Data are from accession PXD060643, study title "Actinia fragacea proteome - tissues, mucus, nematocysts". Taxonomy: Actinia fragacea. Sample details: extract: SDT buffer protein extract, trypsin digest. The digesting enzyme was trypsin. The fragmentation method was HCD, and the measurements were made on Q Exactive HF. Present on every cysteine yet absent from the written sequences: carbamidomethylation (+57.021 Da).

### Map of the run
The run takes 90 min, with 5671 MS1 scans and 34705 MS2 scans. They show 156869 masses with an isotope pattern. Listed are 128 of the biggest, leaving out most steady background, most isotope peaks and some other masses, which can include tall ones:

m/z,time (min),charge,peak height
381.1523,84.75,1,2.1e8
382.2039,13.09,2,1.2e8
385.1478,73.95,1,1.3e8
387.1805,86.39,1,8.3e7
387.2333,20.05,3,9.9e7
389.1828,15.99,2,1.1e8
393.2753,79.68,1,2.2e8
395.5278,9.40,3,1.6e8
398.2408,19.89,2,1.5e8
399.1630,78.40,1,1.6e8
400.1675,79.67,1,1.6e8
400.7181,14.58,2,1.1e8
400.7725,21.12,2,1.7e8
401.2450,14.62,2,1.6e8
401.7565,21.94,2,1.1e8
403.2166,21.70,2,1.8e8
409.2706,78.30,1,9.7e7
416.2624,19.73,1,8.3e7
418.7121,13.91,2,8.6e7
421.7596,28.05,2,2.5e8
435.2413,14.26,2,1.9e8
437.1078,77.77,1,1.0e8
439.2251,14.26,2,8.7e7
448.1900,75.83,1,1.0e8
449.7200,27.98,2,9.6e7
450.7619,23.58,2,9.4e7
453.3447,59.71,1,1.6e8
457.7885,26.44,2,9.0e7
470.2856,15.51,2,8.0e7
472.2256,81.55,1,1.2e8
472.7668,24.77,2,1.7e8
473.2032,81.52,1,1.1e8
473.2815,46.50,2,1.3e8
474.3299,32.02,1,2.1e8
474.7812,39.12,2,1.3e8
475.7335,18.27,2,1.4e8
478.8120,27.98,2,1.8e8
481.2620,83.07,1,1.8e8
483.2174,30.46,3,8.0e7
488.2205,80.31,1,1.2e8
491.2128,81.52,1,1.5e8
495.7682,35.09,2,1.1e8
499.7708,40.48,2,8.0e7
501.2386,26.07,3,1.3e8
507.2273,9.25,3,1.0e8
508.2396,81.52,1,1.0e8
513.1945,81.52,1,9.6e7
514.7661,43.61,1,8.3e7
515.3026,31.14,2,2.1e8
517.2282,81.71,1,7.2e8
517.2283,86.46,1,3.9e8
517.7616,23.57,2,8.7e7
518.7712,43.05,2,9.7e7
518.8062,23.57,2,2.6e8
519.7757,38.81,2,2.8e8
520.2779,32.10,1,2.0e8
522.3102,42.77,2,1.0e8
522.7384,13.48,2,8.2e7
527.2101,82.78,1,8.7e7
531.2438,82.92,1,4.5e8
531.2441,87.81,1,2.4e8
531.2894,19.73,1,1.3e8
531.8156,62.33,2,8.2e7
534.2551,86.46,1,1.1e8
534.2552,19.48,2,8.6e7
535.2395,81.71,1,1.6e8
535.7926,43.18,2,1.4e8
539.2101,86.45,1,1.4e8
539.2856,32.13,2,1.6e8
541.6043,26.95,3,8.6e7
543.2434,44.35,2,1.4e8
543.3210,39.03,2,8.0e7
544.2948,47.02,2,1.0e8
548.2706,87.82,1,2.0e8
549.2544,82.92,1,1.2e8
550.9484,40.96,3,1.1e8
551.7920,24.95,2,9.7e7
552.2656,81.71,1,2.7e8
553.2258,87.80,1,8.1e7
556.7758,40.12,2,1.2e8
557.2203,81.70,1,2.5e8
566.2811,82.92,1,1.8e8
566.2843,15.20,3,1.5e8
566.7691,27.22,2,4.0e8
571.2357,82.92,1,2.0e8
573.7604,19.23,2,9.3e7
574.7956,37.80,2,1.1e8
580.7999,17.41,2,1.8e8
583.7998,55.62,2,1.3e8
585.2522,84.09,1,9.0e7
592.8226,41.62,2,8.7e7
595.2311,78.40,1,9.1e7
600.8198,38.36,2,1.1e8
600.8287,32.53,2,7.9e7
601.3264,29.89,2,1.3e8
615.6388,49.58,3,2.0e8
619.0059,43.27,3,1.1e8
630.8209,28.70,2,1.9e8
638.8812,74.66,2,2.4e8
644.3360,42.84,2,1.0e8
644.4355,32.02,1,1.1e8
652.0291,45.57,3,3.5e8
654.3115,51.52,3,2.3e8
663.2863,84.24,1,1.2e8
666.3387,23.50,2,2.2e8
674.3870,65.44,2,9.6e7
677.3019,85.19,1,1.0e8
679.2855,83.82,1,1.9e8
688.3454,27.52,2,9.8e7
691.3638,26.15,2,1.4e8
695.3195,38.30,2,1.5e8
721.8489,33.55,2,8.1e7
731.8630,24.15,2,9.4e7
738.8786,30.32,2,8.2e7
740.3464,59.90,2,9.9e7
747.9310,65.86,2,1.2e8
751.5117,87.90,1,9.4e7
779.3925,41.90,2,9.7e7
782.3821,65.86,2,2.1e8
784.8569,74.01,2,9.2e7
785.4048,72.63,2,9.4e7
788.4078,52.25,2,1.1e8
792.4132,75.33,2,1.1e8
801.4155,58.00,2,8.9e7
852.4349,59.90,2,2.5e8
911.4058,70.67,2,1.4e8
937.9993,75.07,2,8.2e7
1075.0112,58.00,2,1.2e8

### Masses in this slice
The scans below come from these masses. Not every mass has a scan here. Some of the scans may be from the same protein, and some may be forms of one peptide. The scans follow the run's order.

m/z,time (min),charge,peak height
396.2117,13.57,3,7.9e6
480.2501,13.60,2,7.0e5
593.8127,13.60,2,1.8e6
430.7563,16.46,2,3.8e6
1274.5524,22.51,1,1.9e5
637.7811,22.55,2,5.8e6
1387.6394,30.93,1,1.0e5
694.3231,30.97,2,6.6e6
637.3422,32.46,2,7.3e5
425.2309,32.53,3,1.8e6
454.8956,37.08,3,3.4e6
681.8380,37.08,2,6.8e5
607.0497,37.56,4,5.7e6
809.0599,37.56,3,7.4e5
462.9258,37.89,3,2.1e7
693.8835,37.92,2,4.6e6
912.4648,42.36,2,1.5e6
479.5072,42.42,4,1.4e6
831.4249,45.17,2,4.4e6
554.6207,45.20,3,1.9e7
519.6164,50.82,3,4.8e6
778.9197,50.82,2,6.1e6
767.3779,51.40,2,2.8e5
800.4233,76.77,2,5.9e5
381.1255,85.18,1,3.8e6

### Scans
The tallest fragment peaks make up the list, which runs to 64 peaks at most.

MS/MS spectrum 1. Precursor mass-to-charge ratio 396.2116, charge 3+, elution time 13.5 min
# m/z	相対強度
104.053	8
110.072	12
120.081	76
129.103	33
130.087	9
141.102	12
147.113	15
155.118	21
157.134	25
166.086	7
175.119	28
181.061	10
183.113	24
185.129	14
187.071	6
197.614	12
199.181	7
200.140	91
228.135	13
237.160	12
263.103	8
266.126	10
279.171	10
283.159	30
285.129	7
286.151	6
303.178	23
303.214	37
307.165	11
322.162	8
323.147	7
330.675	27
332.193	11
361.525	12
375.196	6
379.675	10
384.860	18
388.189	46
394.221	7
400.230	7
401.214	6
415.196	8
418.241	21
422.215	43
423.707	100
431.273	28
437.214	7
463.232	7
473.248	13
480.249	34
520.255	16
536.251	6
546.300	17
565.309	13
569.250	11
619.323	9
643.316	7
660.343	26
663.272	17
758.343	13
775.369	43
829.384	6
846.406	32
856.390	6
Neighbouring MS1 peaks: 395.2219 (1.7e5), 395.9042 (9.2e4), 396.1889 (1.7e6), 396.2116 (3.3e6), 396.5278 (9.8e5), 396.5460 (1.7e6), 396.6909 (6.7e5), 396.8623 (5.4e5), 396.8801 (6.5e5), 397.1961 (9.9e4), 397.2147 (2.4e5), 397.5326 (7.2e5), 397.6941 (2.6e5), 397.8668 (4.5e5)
Peaks accounted for: 175.12 is y1 +R, 303.18 is y2 +Q, 431.27 is y3 +K, 546.30 is y4 +D, 660.34 is y5 +N, 330.68 is y5++, 775.37 is y6 +D, 388.19 is y6++, 846.41 is y7 +A, 423.71 is y7++, 480.25 is y8++ +L, 228.14 is b2 +NL, 286.15 is y2-NH3, 643.32 is y5-NH3, 322.16 is y5-NH3++, 758.34 is y6-NH3, 379.68 is y6-NH3++, 829.38 is y7-NH3, 415.20 is y7-NH3++, 200.14 is a2, 157.13 is LA-CO internal, 185.13 is LA internal, 187.07 is AD internal
Proposed sequence: NLLADNDKQR
Match probability: 99%

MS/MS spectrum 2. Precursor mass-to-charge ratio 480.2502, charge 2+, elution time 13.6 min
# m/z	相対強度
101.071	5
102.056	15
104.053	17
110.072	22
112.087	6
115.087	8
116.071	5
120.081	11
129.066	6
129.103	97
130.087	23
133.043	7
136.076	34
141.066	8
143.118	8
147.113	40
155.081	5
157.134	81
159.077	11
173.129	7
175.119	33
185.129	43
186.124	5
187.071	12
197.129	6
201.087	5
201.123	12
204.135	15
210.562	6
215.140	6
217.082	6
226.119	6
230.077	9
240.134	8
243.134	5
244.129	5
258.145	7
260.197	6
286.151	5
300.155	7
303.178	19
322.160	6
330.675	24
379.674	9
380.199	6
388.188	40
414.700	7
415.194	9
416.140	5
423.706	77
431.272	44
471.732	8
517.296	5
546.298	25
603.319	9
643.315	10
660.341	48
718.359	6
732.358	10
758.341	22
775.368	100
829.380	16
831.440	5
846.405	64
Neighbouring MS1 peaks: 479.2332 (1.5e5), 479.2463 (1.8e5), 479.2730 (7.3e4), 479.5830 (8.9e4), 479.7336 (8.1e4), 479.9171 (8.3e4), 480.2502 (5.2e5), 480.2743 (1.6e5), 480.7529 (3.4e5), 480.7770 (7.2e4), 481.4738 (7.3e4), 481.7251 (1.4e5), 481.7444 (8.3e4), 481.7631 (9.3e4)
Against scan 1, this peptide measures about 227.13 Da lighter. The two peak together, so the shorter may have broken off the longer in the ion source. Recurring here: that scan's y3, y4, y5, y5++, y6, y6++, y7 and y7++.
Peaks accounted for: 175.12 is y1 +R, 303.18 is y2 +Q, 431.27 is y3 +K, 546.30 is y4 +D, 660.34 is y5 +N, 330.68 is y5++, 775.37 is y6 +D, 388.19 is y6++, 846.41 is y7 +A, 423.71 is y7++, 185.13 is b2 +LA, 300.16 is b3 +D, 286.15 is y2-NH3, 643.32 is y5-NH3, 322.16 is y5-NH3++, 758.34 is y6-NH3, 379.67 is y6-NH3++, 829.38 is y7-NH3, 414.70 is y7-H2O++, 415.19 is y7-NH3++, 157.13 is a2, 471.73 is parent-NH3++, 159.08 is AD-CO internal, 187.07 is AD internal, 230.08 is DN internal, 244.13 is DK internal, 416.14 is ADND internal, 101.07 is imm. Q, 112.09 is imm. R-NH3
Proposed sequence: LADNDKQR
Match probability: 99%

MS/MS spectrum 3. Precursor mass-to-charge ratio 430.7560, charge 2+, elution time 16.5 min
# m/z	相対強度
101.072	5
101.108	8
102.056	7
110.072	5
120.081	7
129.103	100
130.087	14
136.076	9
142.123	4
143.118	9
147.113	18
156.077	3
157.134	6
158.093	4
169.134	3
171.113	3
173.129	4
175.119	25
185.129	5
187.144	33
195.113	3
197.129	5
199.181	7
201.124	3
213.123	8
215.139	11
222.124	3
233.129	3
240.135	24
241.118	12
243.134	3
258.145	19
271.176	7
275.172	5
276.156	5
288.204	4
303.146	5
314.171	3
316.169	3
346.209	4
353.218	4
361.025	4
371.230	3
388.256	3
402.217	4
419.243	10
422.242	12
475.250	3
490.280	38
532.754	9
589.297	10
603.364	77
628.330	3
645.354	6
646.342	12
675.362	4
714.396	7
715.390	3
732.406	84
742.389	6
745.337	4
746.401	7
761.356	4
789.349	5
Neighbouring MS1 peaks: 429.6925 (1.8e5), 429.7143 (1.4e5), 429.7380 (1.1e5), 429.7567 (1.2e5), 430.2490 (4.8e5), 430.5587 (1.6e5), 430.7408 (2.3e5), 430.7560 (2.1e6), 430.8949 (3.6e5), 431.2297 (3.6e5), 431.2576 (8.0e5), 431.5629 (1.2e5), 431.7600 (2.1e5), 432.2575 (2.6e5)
Peaks accounted for: 175.12 is y1 +R, 288.20 is y2 +L, 419.24 is y3 +M, 490.28 is y4 +A, 603.36 is y5 +I, 732.41 is y6 +E, 258.15 is b2 +KE, 371.23 is b3 +I, 158.09 is y1-NH3, 271.18 is y2-NH3, 402.22 is y3-NH3, 714.40 is y6-H2O, 240.14 is b2-H2O, 241.12 is b2-NH3, 353.22 is b3-H2O, 213.12 is b4-NH3++, 101.11 is a1, 422.24 is parent-NH3++, 157.13 is IA-CO internal, 185.13 is IA internal, 215.14 is EI-CO internal, 243.13 is EI internal, 314.17 is EIA internal, 316.17 is IAM internal, 102.06 is imm. E
Proposed sequence: KEIAMLR
Match probability: 99%

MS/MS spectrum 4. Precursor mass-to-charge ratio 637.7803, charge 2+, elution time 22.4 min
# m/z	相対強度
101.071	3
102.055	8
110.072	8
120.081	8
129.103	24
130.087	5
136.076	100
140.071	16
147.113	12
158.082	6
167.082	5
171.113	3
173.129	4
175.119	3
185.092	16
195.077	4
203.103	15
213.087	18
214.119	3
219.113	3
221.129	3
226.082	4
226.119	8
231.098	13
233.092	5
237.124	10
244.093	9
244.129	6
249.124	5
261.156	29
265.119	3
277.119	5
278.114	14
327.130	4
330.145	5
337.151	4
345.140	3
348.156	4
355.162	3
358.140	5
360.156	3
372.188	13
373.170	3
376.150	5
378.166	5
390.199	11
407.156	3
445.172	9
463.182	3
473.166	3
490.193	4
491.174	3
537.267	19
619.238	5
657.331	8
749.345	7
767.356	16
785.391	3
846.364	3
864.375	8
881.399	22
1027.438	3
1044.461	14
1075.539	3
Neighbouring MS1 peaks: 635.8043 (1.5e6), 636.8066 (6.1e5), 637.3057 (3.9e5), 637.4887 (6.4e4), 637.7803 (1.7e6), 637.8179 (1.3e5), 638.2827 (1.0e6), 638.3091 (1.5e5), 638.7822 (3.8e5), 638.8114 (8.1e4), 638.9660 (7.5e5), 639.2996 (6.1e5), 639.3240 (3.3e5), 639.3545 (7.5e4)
Peaks accounted for: 147.11 is y1 +K, 261.16 is y2 +N, 390.20 is y3 +E, 537.27 is y4 +F, 767.36 is y6 +ET, 881.40 is y7 +N, 1044.46 is y8 +Y, 231.10 is b2 +ET, 129.10 is y1-H2O, 130.09 is y1-NH3, 244.13 is y2-NH3, 372.19 is y3-H2O, 373.17 is y3-NH3, 749.35 is y6-H2O, 864.38 is y7-NH3, 1027.44 is y8-NH3, 213.09 is b2-H2O, 376.15 is b3-H2O, 490.19 is b4-H2O, 491.17 is b4-NH3, 619.24 is b5-H2O, 102.06 is a1, 203.10 is a2, 221.13 is TF-CO internal, 226.08 is NE-H2O internal, 237.12 is TY-CO internal, 244.09 is NE internal, 249.12 is TF internal, 265.12 is TY internal, 277.12 is FE internal, 278.11 is YN internal, 327.13 is NET-H2O internal, 345.14 is NET internal, 360.16 is ETF-H2O internal, 378.17 is ETF internal, 407.16 is YNE internal, 120.08 is imm. F, 136.08 is imm. Y
Proposed sequence: ETYNETFENK
Match probability: 99%

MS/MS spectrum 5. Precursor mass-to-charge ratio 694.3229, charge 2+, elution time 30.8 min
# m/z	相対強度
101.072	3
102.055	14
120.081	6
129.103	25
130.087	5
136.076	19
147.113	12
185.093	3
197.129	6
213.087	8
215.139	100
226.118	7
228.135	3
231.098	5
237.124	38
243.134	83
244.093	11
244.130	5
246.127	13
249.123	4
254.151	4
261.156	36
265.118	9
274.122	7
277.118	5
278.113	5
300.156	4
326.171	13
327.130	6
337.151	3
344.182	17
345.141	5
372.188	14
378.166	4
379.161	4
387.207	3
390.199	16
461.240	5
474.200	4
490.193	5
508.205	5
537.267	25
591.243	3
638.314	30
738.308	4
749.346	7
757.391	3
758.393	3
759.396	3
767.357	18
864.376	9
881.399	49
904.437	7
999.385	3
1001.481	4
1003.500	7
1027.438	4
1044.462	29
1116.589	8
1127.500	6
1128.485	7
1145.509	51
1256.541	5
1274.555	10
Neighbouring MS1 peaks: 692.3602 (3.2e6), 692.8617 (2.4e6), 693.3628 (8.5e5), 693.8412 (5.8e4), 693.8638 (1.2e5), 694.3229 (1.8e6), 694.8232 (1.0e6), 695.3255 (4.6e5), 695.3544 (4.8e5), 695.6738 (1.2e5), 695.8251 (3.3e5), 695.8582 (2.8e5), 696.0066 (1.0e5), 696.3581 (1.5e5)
Against scan 4, the neutral mass is about 113.09 Da heavier. Shared peaks include that scan's y1, y2, y3, y4, y6, y7 and y8. Moved by the same mass: scan 4's b2 to 344.18 (b3 here).
Peaks accounted for: 147.11 is y1 +K, 261.16 is y2 +N, 390.20 is y3 +E, 537.27 is y4 +F, 638.31 is y5 +T, 767.36 is y6 +E, 881.40 is y7 +N, 1044.46 is y8 +Y, 1145.51 is y9 +T, 1274.56 is y10 +E, 243.13 is b2 +LE, 344.18 is b3 +T, 129.10 is y1-H2O, 130.09 is y1-NH3, 244.13 is y2-NH3, 372.19 is y3-H2O, 749.35 is y6-H2O, 864.38 is y7-NH3, 1027.44 is y8-NH3, 1128.49 is y9-NH3, 1256.54 is y10-H2O, 326.17 is b3-H2O, 215.14 is a2, 213.09 is ET-H2O internal, 231.10 is ET internal, 237.12 is TY-CO internal, 244.09 is NE internal, 249.12 is TF internal, 265.12 is TY internal, 277.12 is FE internal, 278.11 is YN internal, 327.13 is NET-H2O internal, 345.14 is NET internal, 378.17 is ETF internal, 379.16 is TYN internal, 508.21 is ETYN internal, 102.06 is imm. E, 120.08 is imm. F, 136.08 is imm. Y
Proposed sequence: LETYNETFENK
Match probability: 99%

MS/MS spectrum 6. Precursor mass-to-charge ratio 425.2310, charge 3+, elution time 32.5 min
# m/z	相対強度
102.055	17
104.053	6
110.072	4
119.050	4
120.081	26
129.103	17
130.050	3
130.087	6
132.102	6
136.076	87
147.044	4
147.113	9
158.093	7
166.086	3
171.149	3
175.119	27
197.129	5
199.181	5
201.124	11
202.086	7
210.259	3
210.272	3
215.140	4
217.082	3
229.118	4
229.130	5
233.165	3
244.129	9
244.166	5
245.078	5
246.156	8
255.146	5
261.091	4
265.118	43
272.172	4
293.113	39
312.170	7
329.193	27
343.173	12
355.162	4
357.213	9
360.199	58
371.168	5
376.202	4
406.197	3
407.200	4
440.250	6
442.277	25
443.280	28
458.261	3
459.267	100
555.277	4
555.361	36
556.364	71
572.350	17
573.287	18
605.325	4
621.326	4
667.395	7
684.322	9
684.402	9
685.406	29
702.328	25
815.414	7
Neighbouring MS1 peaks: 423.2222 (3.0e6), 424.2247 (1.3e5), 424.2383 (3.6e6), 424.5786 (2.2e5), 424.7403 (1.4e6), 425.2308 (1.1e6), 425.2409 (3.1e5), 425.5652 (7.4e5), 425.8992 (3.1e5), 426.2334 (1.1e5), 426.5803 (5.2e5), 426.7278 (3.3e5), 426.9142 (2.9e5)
Peaks accounted for: 175.12 is y1 +R, 246.16 is y2 +A, 360.20 is y3 +N, 459.27 is y4 +V, 572.35 is y5 +I, 244.13 is b2 +KD, 357.21 is b3 +L, 458.26 is b4 +T, 573.29 is b5 +D, 702.33 is b6 +E, 815.41 is b7 +I, 158.09 is y1-NH3, 229.13 is y2-NH3, 343.17 is y3-NH3, 440.25 is b4-H2O, 555.28 is b5-H2O, 684.32 is b6-H2O, 102.06 is imm. E
Proposed sequence: KDLTDEIVNAR
Match probability: 99%

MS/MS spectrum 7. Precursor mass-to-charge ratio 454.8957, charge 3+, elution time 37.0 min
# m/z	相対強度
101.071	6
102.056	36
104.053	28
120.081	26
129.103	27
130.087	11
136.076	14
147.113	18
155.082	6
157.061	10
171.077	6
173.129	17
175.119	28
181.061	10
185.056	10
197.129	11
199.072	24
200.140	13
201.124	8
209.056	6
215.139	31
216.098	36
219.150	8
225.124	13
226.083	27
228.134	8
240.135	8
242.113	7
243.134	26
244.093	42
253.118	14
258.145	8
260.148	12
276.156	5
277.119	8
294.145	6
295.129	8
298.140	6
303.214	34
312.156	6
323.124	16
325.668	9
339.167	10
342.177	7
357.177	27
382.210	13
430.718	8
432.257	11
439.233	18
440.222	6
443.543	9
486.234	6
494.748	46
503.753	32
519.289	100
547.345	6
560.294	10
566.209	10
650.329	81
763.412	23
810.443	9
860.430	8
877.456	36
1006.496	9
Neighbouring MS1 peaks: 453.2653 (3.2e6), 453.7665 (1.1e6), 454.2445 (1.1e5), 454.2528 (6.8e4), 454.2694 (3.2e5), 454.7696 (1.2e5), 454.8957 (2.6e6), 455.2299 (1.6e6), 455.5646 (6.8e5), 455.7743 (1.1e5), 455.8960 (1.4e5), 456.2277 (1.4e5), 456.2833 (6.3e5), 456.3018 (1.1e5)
Peaks accounted for: 175.12 is y1 +R, 303.21 is y2 +K, 432.26 is y3 +E, 519.29 is y4 +S, 260.15 is y4++, 650.33 is y5 +M, 325.67 is y5++, 763.41 is y6 +L, 382.21 is y6++, 877.46 is y7 +N, 439.23 is y7++, 1006.50 is y8 +E, 503.75 is y8++, 560.29 is y9++ +L, 244.09 is b2 +NE, 357.18 is b3 +L, 860.43 is y7-NH3, 430.72 is y7-NH3++, 494.75 is y8-H2O++, 226.08 is b2-H2O, 339.17 is b3-H2O, 216.10 is a2, 200.14 is NL-CO internal, 215.14 is EL-CO internal, 225.12 is EL-H2O internal, 228.13 is NL internal, 240.14 is EK-H2O internal, 243.13 is EL internal, 258.15 is EK internal, 102.06 is imm. E, 104.05 is imm. M
Proposed sequence: NELENLMSEKR
Match probability: 99%

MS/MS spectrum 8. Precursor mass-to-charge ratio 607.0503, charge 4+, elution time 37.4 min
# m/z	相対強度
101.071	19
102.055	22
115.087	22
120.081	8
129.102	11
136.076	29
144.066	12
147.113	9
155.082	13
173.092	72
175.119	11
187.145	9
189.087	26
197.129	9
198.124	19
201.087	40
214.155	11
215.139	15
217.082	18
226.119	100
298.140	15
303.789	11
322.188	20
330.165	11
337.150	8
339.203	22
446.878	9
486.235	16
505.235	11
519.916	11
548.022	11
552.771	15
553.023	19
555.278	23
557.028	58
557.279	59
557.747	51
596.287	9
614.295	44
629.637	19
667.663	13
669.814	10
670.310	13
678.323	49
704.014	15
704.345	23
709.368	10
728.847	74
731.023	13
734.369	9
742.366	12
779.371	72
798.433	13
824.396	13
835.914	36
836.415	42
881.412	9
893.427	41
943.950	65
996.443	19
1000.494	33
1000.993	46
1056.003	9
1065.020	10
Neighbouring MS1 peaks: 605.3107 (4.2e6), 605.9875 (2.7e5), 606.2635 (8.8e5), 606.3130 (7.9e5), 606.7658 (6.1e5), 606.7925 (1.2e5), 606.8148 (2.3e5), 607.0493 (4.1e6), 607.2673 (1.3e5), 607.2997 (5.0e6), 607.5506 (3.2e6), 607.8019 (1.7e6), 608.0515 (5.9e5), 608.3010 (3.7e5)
Peaks accounted for: 175.12 is y1 +R, 505.24 is y4 +ENS, 557.75 is y9++, 614.30 is y10++ +L, 678.32 is y11++ +Q, 728.85 is y12++ +T, 486.24 is y12+++, 779.37 is y13++ +T, 519.92 is y13+++, 835.91 is y14++ +L, 893.43 is y15++ +D, 943.95 is y16++ +T, 629.64 is y16+++, 1000.49 is y17++ +I, 742.37 is y19+++ +PQ, 557.03 is y19++++, 201.09 is b2 +AE, 298.14 is b3 +P, 669.81 is y11-NH3++, 1056.00 is y18-NH3++, 173.09 is a2, 187.15 is IT-CO internal, 189.09 is TD-CO internal, 197.13 is IT-H2O internal, 198.12 is PQ-CO internal, 215.14 is IT internal, 217.08 is TD internal, 226.12 is PQ internal, 330.17 is ITD internal, 339.20 is PQI internal, 555.28 is PQITD internal, 101.07 is imm. Q, 102.06 is imm. E, 557.28 is y19++++ isotope, 670.31 is y11-NH3++ isotope, 836.42 is y14++ isotope, 1000.99 is y17++ isotope
Proposed sequence: AEPQITDLTTQLHNSRDENSR
Match probability: 99%

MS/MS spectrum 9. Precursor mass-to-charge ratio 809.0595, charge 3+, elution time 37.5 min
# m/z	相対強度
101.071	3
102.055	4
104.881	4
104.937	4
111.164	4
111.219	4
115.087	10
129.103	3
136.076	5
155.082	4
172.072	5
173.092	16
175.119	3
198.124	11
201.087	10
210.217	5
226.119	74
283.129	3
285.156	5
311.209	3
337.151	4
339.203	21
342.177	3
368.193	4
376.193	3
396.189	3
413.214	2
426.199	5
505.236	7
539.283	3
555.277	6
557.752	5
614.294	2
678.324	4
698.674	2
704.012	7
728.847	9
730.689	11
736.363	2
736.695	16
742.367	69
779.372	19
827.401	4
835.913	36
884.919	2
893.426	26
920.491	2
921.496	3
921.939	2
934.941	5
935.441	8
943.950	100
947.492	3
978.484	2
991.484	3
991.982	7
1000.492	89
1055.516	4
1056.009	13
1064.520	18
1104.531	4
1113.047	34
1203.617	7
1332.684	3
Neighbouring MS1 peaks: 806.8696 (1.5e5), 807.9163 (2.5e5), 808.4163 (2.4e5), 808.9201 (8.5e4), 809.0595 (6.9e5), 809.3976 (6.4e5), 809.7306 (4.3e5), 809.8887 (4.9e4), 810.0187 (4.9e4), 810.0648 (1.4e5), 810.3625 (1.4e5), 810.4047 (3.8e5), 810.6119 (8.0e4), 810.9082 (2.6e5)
Same neutral mass as scan 8, in a different charge state and at about the same time. Recurring here: scan 8's y11++, y12++, y13++, y14++, y15++, y16++, y17++ and y19+++.
Peaks accounted for: 175.12 is y1 +R, 376.19 is y3 +NS, 505.24 is y4 +E, 557.75 is y9++, 614.29 is y10++ +L, 678.32 is y11++ +Q, 728.85 is y12++ +T, 779.37 is y13++ +T, 835.91 is y14++ +L, 893.43 is y15++ +D, 943.95 is y16++ +T, 1000.49 is y17++ +I, 1064.52 is y18++ +Q, 1113.05 is y19++ +P, 742.37 is y19+++, 201.09 is b2 +AE, 426.20 is b4 +PQ, 539.28 is b5 +I, 827.40 is y14-NH3++, 884.92 is y15-NH3++, 934.94 is y16-H2O++, 935.44 is y16-NH3++, 991.48 is y17-H2O++, 991.98 is y17-NH3++, 1055.52 is y18-H2O++, 1056.01 is y18-NH3++, 1104.53 is y19-NH3++, 173.09 is a2, 198.12 is PQ-CO internal, 226.12 is PQ internal, 339.20 is PQI internal, 555.28 is PQITD internal, 101.07 is imm. Q, 102.06 is imm. E
Proposed sequence: AEPQITDLTTQLHNSRDENSR
Match probability: 90%

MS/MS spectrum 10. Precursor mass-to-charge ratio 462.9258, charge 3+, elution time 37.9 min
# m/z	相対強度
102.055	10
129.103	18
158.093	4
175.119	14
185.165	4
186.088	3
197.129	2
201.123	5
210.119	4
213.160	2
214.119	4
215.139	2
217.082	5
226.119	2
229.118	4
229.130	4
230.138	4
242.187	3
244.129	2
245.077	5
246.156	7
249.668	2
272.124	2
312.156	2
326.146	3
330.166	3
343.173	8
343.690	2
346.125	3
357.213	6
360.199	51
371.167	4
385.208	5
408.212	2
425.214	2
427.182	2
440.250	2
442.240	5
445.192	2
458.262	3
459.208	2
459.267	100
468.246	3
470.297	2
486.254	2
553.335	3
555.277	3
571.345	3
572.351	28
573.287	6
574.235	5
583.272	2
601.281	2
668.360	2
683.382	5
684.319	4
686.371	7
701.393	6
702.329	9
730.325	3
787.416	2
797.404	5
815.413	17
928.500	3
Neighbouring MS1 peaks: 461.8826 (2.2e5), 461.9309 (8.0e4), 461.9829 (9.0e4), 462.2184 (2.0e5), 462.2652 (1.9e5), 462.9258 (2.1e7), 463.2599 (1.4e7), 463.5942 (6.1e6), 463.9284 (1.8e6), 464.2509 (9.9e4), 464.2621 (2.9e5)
Compared with scan 6, this peptide measures about 113.08 Da heavier. Recurring here: scan 6's y1, y2, y3, y4 and y5. Moved by the same mass: that scan's b2 to 357.21 (b3 here), b3 to 470.30 (b4 here), b4 to 571.35 (b5 here), b5 to 686.37 (b6 here), b6 to 815.41 (b7 here).
Peaks accounted for: 175.12 is y1 +R, 246.16 is y2 +A, 360.20 is y3 +N, 459.27 is y4 +V, 230.14 is y4++, 572.35 is y5 +I, 701.39 is y6 +E, 573.29 is y10++, 242.19 is b2 +IK, 357.21 is b3 +D, 470.30 is b4 +L, 571.35 is b5 +T, 686.37 is b6 +D, 343.69 is b6++, 815.41 is b7 +E, 408.21 is b7++, 928.50 is b8 +I, 158.09 is y1-NH3, 229.13 is y2-NH3, 343.17 is y3-NH3, 442.24 is y4-NH3, 683.38 is y6-H2O, 553.34 is b5-H2O, 668.36 is b6-H2O, 797.40 is b7-H2O, 787.42 is a7, 185.17 is IV-CO internal, 186.09 is NA internal, 197.13 is LT-H2O internal, 201.12 is DL-CO internal, 213.16 is IV internal, 214.12 is VN internal, 215.14 is LT internal, 217.08 is TD internal, 229.12 is DL internal, 244.13 is KD internal, 245.08 is DE internal, 312.16 is DLT-H2O internal, 330.17 is DLT internal, 346.13 is TDE internal, 445.19 is DLTD internal, 458.26 is KDLT internal, 459.21 is LTDE internal, 102.06 is imm. E
Proposed sequence: IKDLTDEIVNAR
Match probability: 90%
Also possible: KIDLTDEIVNAR (prob. 5%)
Two adjacent residues could be the other way round.

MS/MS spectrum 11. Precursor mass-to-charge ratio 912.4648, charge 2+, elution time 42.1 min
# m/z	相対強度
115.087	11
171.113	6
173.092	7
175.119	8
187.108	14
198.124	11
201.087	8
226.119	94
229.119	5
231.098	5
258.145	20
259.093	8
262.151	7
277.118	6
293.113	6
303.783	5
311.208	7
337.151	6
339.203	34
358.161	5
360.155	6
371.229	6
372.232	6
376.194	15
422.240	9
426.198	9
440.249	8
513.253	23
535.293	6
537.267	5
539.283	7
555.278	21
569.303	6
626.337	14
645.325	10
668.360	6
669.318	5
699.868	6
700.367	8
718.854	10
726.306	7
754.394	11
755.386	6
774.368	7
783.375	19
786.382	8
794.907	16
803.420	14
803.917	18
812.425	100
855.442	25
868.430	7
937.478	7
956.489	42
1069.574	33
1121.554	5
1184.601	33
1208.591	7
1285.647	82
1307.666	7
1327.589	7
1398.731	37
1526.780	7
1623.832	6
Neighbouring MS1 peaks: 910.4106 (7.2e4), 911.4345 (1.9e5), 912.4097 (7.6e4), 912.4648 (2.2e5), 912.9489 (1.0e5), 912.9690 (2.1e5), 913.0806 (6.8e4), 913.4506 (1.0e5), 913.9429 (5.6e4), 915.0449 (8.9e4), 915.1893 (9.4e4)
Against scan 9, this peptide measures about 601.24 Da lighter. Shared peaks include scan 9's b2, b4, b5, y1 and y3. Moved by the same mass, divided by the ion's charge: that scan's y14++ to 535.29 (y9++ here), y17++ to 699.87 (y12++ here), y19++ to 812.43 (y14++ here).
Peaks accounted for: 175.12 is y1 +R, 262.15 is y2 +S, 376.19 is y3 +N, 513.25 is y4 +H, 626.34 is y5 +L, 754.39 is y6 +Q, 855.44 is y7 +T, 956.49 is y8 +T, 1069.57 is y9 +L, 535.29 is y9++, 1184.60 is y10 +D, 1285.65 is y11 +T, 1398.73 is y12 +I, 699.87 is y12++, 1526.78 is y13 +Q, 1623.83 is y14 +P, 812.43 is y14++, 201.09 is b2 +AE, 426.20 is b4 +PQ, 539.28 is b5 +I, 755.39 is y13-NH3++, 803.42 is y14-H2O++, 803.92 is y14-NH3++, 173.09 is a2, 198.12 is PQ-CO internal, 226.12 is PQ internal, 229.12 is DL internal, 339.20 is PQI internal, 440.25 is PQIT internal, 555.28 is PQITD internal, 668.36 is PQITDL internal, 700.37 is y12++ isotope
Proposed sequence: AEPQITDLTTQLHNSR
Match probability: 99%

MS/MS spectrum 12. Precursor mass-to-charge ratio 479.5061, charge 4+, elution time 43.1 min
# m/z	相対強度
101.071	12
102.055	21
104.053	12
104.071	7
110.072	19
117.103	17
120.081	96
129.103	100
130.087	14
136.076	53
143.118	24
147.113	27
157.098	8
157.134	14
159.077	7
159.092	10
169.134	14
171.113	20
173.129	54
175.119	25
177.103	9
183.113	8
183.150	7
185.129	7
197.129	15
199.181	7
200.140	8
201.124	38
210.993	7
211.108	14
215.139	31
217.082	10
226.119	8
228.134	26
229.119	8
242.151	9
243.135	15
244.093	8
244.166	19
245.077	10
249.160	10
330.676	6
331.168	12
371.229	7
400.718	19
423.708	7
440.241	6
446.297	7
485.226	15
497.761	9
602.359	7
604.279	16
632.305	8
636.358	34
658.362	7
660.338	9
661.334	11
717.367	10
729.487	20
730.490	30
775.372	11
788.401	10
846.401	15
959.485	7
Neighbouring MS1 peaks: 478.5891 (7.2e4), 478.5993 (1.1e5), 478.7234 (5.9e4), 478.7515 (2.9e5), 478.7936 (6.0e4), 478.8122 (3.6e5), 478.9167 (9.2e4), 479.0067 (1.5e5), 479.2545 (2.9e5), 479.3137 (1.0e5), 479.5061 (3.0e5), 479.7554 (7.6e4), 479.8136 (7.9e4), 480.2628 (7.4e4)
Peaks accounted for: 175.12 is y1 +R, 660.34 is y5, 330.68 is y5++, 775.37 is y6 +D, 846.40 is y7 +A, 423.71 is y7++, 959.49 is y8 +L, 243.14 is b2 +LE, 215.14 is a2, 101.07 is imm. Q, 102.06 is imm. E
Proposed sequence: LEDEIKNLLADNDKQR selected as M+1
Match probability: 90%

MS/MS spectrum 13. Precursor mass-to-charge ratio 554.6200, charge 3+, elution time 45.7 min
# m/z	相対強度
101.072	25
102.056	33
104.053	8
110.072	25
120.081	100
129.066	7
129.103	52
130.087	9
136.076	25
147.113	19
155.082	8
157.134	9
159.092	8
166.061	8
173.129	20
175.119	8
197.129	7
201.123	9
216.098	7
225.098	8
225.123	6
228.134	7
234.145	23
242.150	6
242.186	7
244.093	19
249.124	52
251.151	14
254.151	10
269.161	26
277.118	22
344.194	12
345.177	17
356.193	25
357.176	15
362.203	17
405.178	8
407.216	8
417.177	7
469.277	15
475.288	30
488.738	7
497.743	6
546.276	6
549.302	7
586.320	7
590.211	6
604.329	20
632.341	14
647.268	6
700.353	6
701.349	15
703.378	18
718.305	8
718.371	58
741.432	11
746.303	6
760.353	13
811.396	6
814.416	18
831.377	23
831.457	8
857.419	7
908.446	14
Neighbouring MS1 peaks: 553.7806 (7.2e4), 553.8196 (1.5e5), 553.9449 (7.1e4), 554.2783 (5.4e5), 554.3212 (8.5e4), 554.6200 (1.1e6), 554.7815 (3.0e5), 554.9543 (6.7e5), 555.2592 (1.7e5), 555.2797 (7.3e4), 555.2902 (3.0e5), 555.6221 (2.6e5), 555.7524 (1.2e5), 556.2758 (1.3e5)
Peaks accounted for: 147.11 is y1 +K, 234.15 is y2 +S, 362.20 is y3 +Q, 475.29 is y4 +L, 604.33 is y5 +E, 718.37 is y6 +N, 831.46 is y7 +L, 242.19 is b2 +IK, 760.35 is b6, 129.10 is y1-H2O, 130.09 is y1-NH3, 344.19 is y3-H2O, 345.18 is y3-NH3, 586.32 is y5-H2O, 701.35 is y6-NH3, 357.18 is LNE internal, 101.07 is imm. Q, 102.06 is imm. E, 104.05 is imm. M
Proposed sequence: IKEMEEALNELQSK
Match probability: 99%

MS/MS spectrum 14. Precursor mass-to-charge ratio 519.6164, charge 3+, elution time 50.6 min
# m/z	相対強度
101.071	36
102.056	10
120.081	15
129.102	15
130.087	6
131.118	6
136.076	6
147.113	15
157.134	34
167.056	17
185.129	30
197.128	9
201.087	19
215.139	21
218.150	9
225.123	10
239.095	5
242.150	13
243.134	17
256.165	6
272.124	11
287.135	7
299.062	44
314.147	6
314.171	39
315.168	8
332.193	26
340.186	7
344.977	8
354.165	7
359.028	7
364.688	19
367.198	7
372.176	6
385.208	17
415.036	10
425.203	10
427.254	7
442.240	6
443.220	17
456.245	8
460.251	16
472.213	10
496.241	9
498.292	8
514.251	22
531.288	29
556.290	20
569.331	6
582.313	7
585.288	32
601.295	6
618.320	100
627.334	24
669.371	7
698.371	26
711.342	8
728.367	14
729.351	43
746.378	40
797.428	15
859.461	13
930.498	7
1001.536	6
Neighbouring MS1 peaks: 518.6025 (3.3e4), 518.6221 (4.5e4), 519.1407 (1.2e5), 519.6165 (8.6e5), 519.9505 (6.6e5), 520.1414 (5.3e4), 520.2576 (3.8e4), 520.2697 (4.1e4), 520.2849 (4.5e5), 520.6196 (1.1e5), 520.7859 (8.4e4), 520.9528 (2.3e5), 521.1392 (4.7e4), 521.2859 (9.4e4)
Peaks accounted for: 147.11 is y1 +K, 218.15 is y2 +A, 332.19 is y3 +N, 460.25 is y4 +Q, 531.29 is y5 +A, 618.32 is y6 +S, 746.38 is y7 +Q, 859.46 is y8 +L, 930.50 is y9 +A, 1001.54 is y10 +A, 185.13 is b2 +IA, 314.17 is b3 +E, 427.25 is b4 +L, 627.33 is b6 +EA, 698.37 is b7 +A, 129.10 is y1-H2O, 130.09 is y1-NH3, 315.17 is y3-NH3, 442.24 is y4-H2O, 443.22 is y4-NH3, 601.30 is y6-NH3, 728.37 is y7-H2O, 729.35 is y7-NH3, 364.69 is y7-H2O++, 157.13 is a2, 201.09 is AE internal, 215.14 is EL-CO internal, 225.12 is EL-H2O internal, 242.15 is LQ internal, 243.13 is EL internal, 256.17 is AAL internal, 272.12 is EAA internal, 287.14 is QSA internal, 314.15 is AQN internal, 354.17 is ELE-H2O internal, 372.18 is ELE internal, 385.21 is LEAA internal, 101.07 is imm. Q, 102.06 is imm. E
Proposed sequence: IAELEAALQSAQNAK
Match probability: 99%

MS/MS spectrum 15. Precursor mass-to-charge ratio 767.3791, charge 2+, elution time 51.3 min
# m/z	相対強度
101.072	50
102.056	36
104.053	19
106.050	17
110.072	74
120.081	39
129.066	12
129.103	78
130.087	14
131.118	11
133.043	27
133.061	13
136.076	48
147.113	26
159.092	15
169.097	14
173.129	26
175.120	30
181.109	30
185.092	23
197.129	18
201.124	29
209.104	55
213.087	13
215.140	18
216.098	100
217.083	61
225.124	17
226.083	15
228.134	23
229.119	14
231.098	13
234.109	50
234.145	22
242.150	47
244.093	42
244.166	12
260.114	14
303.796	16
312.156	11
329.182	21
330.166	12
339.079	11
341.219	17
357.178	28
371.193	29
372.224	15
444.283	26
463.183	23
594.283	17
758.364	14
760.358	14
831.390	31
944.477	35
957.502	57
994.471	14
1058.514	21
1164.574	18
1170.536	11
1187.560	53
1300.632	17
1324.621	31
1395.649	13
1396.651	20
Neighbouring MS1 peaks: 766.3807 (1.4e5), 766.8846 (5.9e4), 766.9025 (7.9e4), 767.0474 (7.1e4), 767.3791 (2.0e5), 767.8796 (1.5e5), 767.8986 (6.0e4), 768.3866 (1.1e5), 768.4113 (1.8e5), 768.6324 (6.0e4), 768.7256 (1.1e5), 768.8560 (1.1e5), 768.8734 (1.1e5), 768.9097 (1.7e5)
Relative to scan 13, the neutral mass is about 128.09 Da lighter. The peaks in common include that scan's b6. Shifted by that mass: scan 13's y2 to 106.05 (y1 here), y3 to 234.11 (y2 here).
Peaks accounted for: 106.05 is y1 +S, 234.11 is y2 +Q, 760.36 is b6, 831.39 is b7 +A, 944.48 is b8 +L, 1058.51 is b9 +N, 1187.56 is b10 +E, 594.28 is b10++, 1300.63 is b11 +L, 216.10 is y2-H2O, 217.08 is y2-NH3, 329.18 is y3-H2O, 330.17 is y3-NH3, 1170.54 is b10-NH3, 758.36 is parent-H2O++, 357.18 is LNE internal, 371.19 is ELQ internal, 101.07 is imm. Q, 102.06 is imm. E, 104.05 is imm. M
Proposed sequence: IKEMEEALNELQS
Match probability: 99%

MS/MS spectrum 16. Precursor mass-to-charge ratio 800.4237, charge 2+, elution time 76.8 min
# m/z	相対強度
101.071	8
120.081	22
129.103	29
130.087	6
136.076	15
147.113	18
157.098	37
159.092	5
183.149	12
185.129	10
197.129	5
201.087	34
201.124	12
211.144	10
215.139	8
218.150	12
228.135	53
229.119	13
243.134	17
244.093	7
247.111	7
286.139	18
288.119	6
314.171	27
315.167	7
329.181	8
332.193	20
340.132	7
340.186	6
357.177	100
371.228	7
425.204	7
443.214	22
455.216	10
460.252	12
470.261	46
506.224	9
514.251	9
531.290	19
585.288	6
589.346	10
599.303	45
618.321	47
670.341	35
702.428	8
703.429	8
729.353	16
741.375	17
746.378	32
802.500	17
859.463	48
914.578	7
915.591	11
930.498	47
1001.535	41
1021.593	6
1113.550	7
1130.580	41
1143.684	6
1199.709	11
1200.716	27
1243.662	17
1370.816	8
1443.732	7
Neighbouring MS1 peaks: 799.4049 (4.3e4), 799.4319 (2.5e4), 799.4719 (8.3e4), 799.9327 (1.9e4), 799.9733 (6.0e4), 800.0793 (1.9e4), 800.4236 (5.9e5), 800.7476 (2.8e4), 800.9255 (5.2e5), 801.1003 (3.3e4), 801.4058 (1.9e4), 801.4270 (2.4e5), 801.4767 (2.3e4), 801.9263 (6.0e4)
Compared with scan 14, the neutral mass is about 43.01 Da heavier. Shared peaks include scan 14's y3, y4, y5, y6, y7, y8, y9 and y10. Shifted by that mass: that scan's b2 to 228.14, b3 to 357.18, b4 to 470.26, b6 to 670.34, b7 to 741.38.
Peaks accounted for: 147.11 is y1 +K, 218.15 is y2 +A, 332.19 is y3 +N, 460.25 is y4 +Q, 531.29 is y5 +A, 618.32 is y6 +S, 746.38 is y7 +Q, 859.46 is y8 +L, 930.50 is y9 +A, 1001.54 is y10 +A, 1130.58 is y11 +E, 1243.66 is y12 +L, 1443.73 is y14 +AE, 157.10 is b1 +[+43.0058]-I, 228.14 is b2 +A, 357.18 is b3 +E, 470.26 is b4 +L, 599.30 is b5 +E, 670.34 is b6 +A, 741.38 is b7 +A, 130.09 is y1-NH3, 201.12 is y2-NH3, 315.17 is y3-NH3, 729.35 is y7-NH3, 1113.55 is y11-NH3, 129.10 is a1, 329.18 is a3, 185.13 is AL internal, 201.09 is AE internal, 215.14 is EL-CO internal, 243.13 is EL internal, 314.17 is AEL internal, 443.21 is AELE internal, 101.07 is imm. Q
Proposed sequence: [+43.0058]-IAELEAALQSAQNAK
Match probability: 90%

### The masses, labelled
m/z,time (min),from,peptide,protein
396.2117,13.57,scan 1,NLLADNDKQR,Major antigen-like (A0A6P8ILG1)
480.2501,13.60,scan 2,LADNDKQR,Major antigen-like (A0A6P8ILG1)
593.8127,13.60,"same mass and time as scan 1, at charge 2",NLLADNDKQR,Major antigen-like (A0A6P8ILG1)
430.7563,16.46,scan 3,KEIAMLR,Major antigen-like (A0A6P8ILG1)
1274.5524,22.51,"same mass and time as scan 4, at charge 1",ETYNETFENK,Major antigen-like (A0A6P8ILG1)
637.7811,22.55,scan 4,ETYNETFENK,Major antigen-like (A0A6P8ILG1)
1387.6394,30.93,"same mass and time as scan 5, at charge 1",LETYNETFENK,Major antigen-like (A0A6P8ILG1)
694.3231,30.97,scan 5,LETYNETFENK,Major antigen-like (A0A6P8ILG1)
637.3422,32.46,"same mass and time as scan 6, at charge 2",KDLTDEIVNAR,Major antigen-like (A0A6P8ILG1)
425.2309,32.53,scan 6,KDLTDEIVNAR,Major antigen-like (A0A6P8ILG1)
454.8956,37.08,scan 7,NELENLMSEKR,Major antigen-like (A0A6P8ILG1)
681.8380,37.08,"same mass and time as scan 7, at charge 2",NELENLMSEKR,Major antigen-like (A0A6P8ILG1)
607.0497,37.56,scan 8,AEPQITDLTTQLHNSRDENSR,Major antigen-like (A0A6P8ILG1)
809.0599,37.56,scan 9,AEPQITDLTTQLHNSRDENSR,Major antigen-like (A0A6P8ILG1)
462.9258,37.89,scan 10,IKDLTDEIVNAR,Major antigen-like (A0A6P8ILG1)
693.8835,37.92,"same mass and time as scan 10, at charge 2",IKDLTDEIVNAR,Major antigen-like (A0A6P8ILG1)
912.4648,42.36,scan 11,AEPQITDLTTQLHNSR,Major antigen-like (A0A6P8ILG1)
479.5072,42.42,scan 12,LEDEIKNLLADNDKQR selected as M+1,Major antigen-like (A0A6P8ILG1)
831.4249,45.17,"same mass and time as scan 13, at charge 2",IKEMEEALNELQSK,Major antigen-like (A0A6P8ILG1)
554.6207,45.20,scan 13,IKEMEEALNELQSK,Major antigen-like (A0A6P8ILG1)
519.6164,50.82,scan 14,IAELEAALQSAQNAK,Major antigen-like (A0A6P8ILG1)
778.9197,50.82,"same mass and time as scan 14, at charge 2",IAELEAALQSAQNAK,Major antigen-like (A0A6P8ILG1)
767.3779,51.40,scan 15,IKEMEEALNELQS,Major antigen-like (A0A6P8ILG1)
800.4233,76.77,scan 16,[+43.0058]-IAELEAALQSAQNAK,Major antigen-like (A0A6P8ILG1)
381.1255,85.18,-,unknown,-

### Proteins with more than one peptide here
- Scans 1, 2, 3, 4, 5, 6, 7, 8, 9, 10, 11, 12, 13, 14, 15 and 16: 14 peptides of Major antigen-like (LOC116302485, A0A6P8ILG1, Actinia tenebrosa). These scans cover residues 2108-2121, 2153-2175, 2206-2220, 2300-2333 and 2342-2362 of its 2835 residues.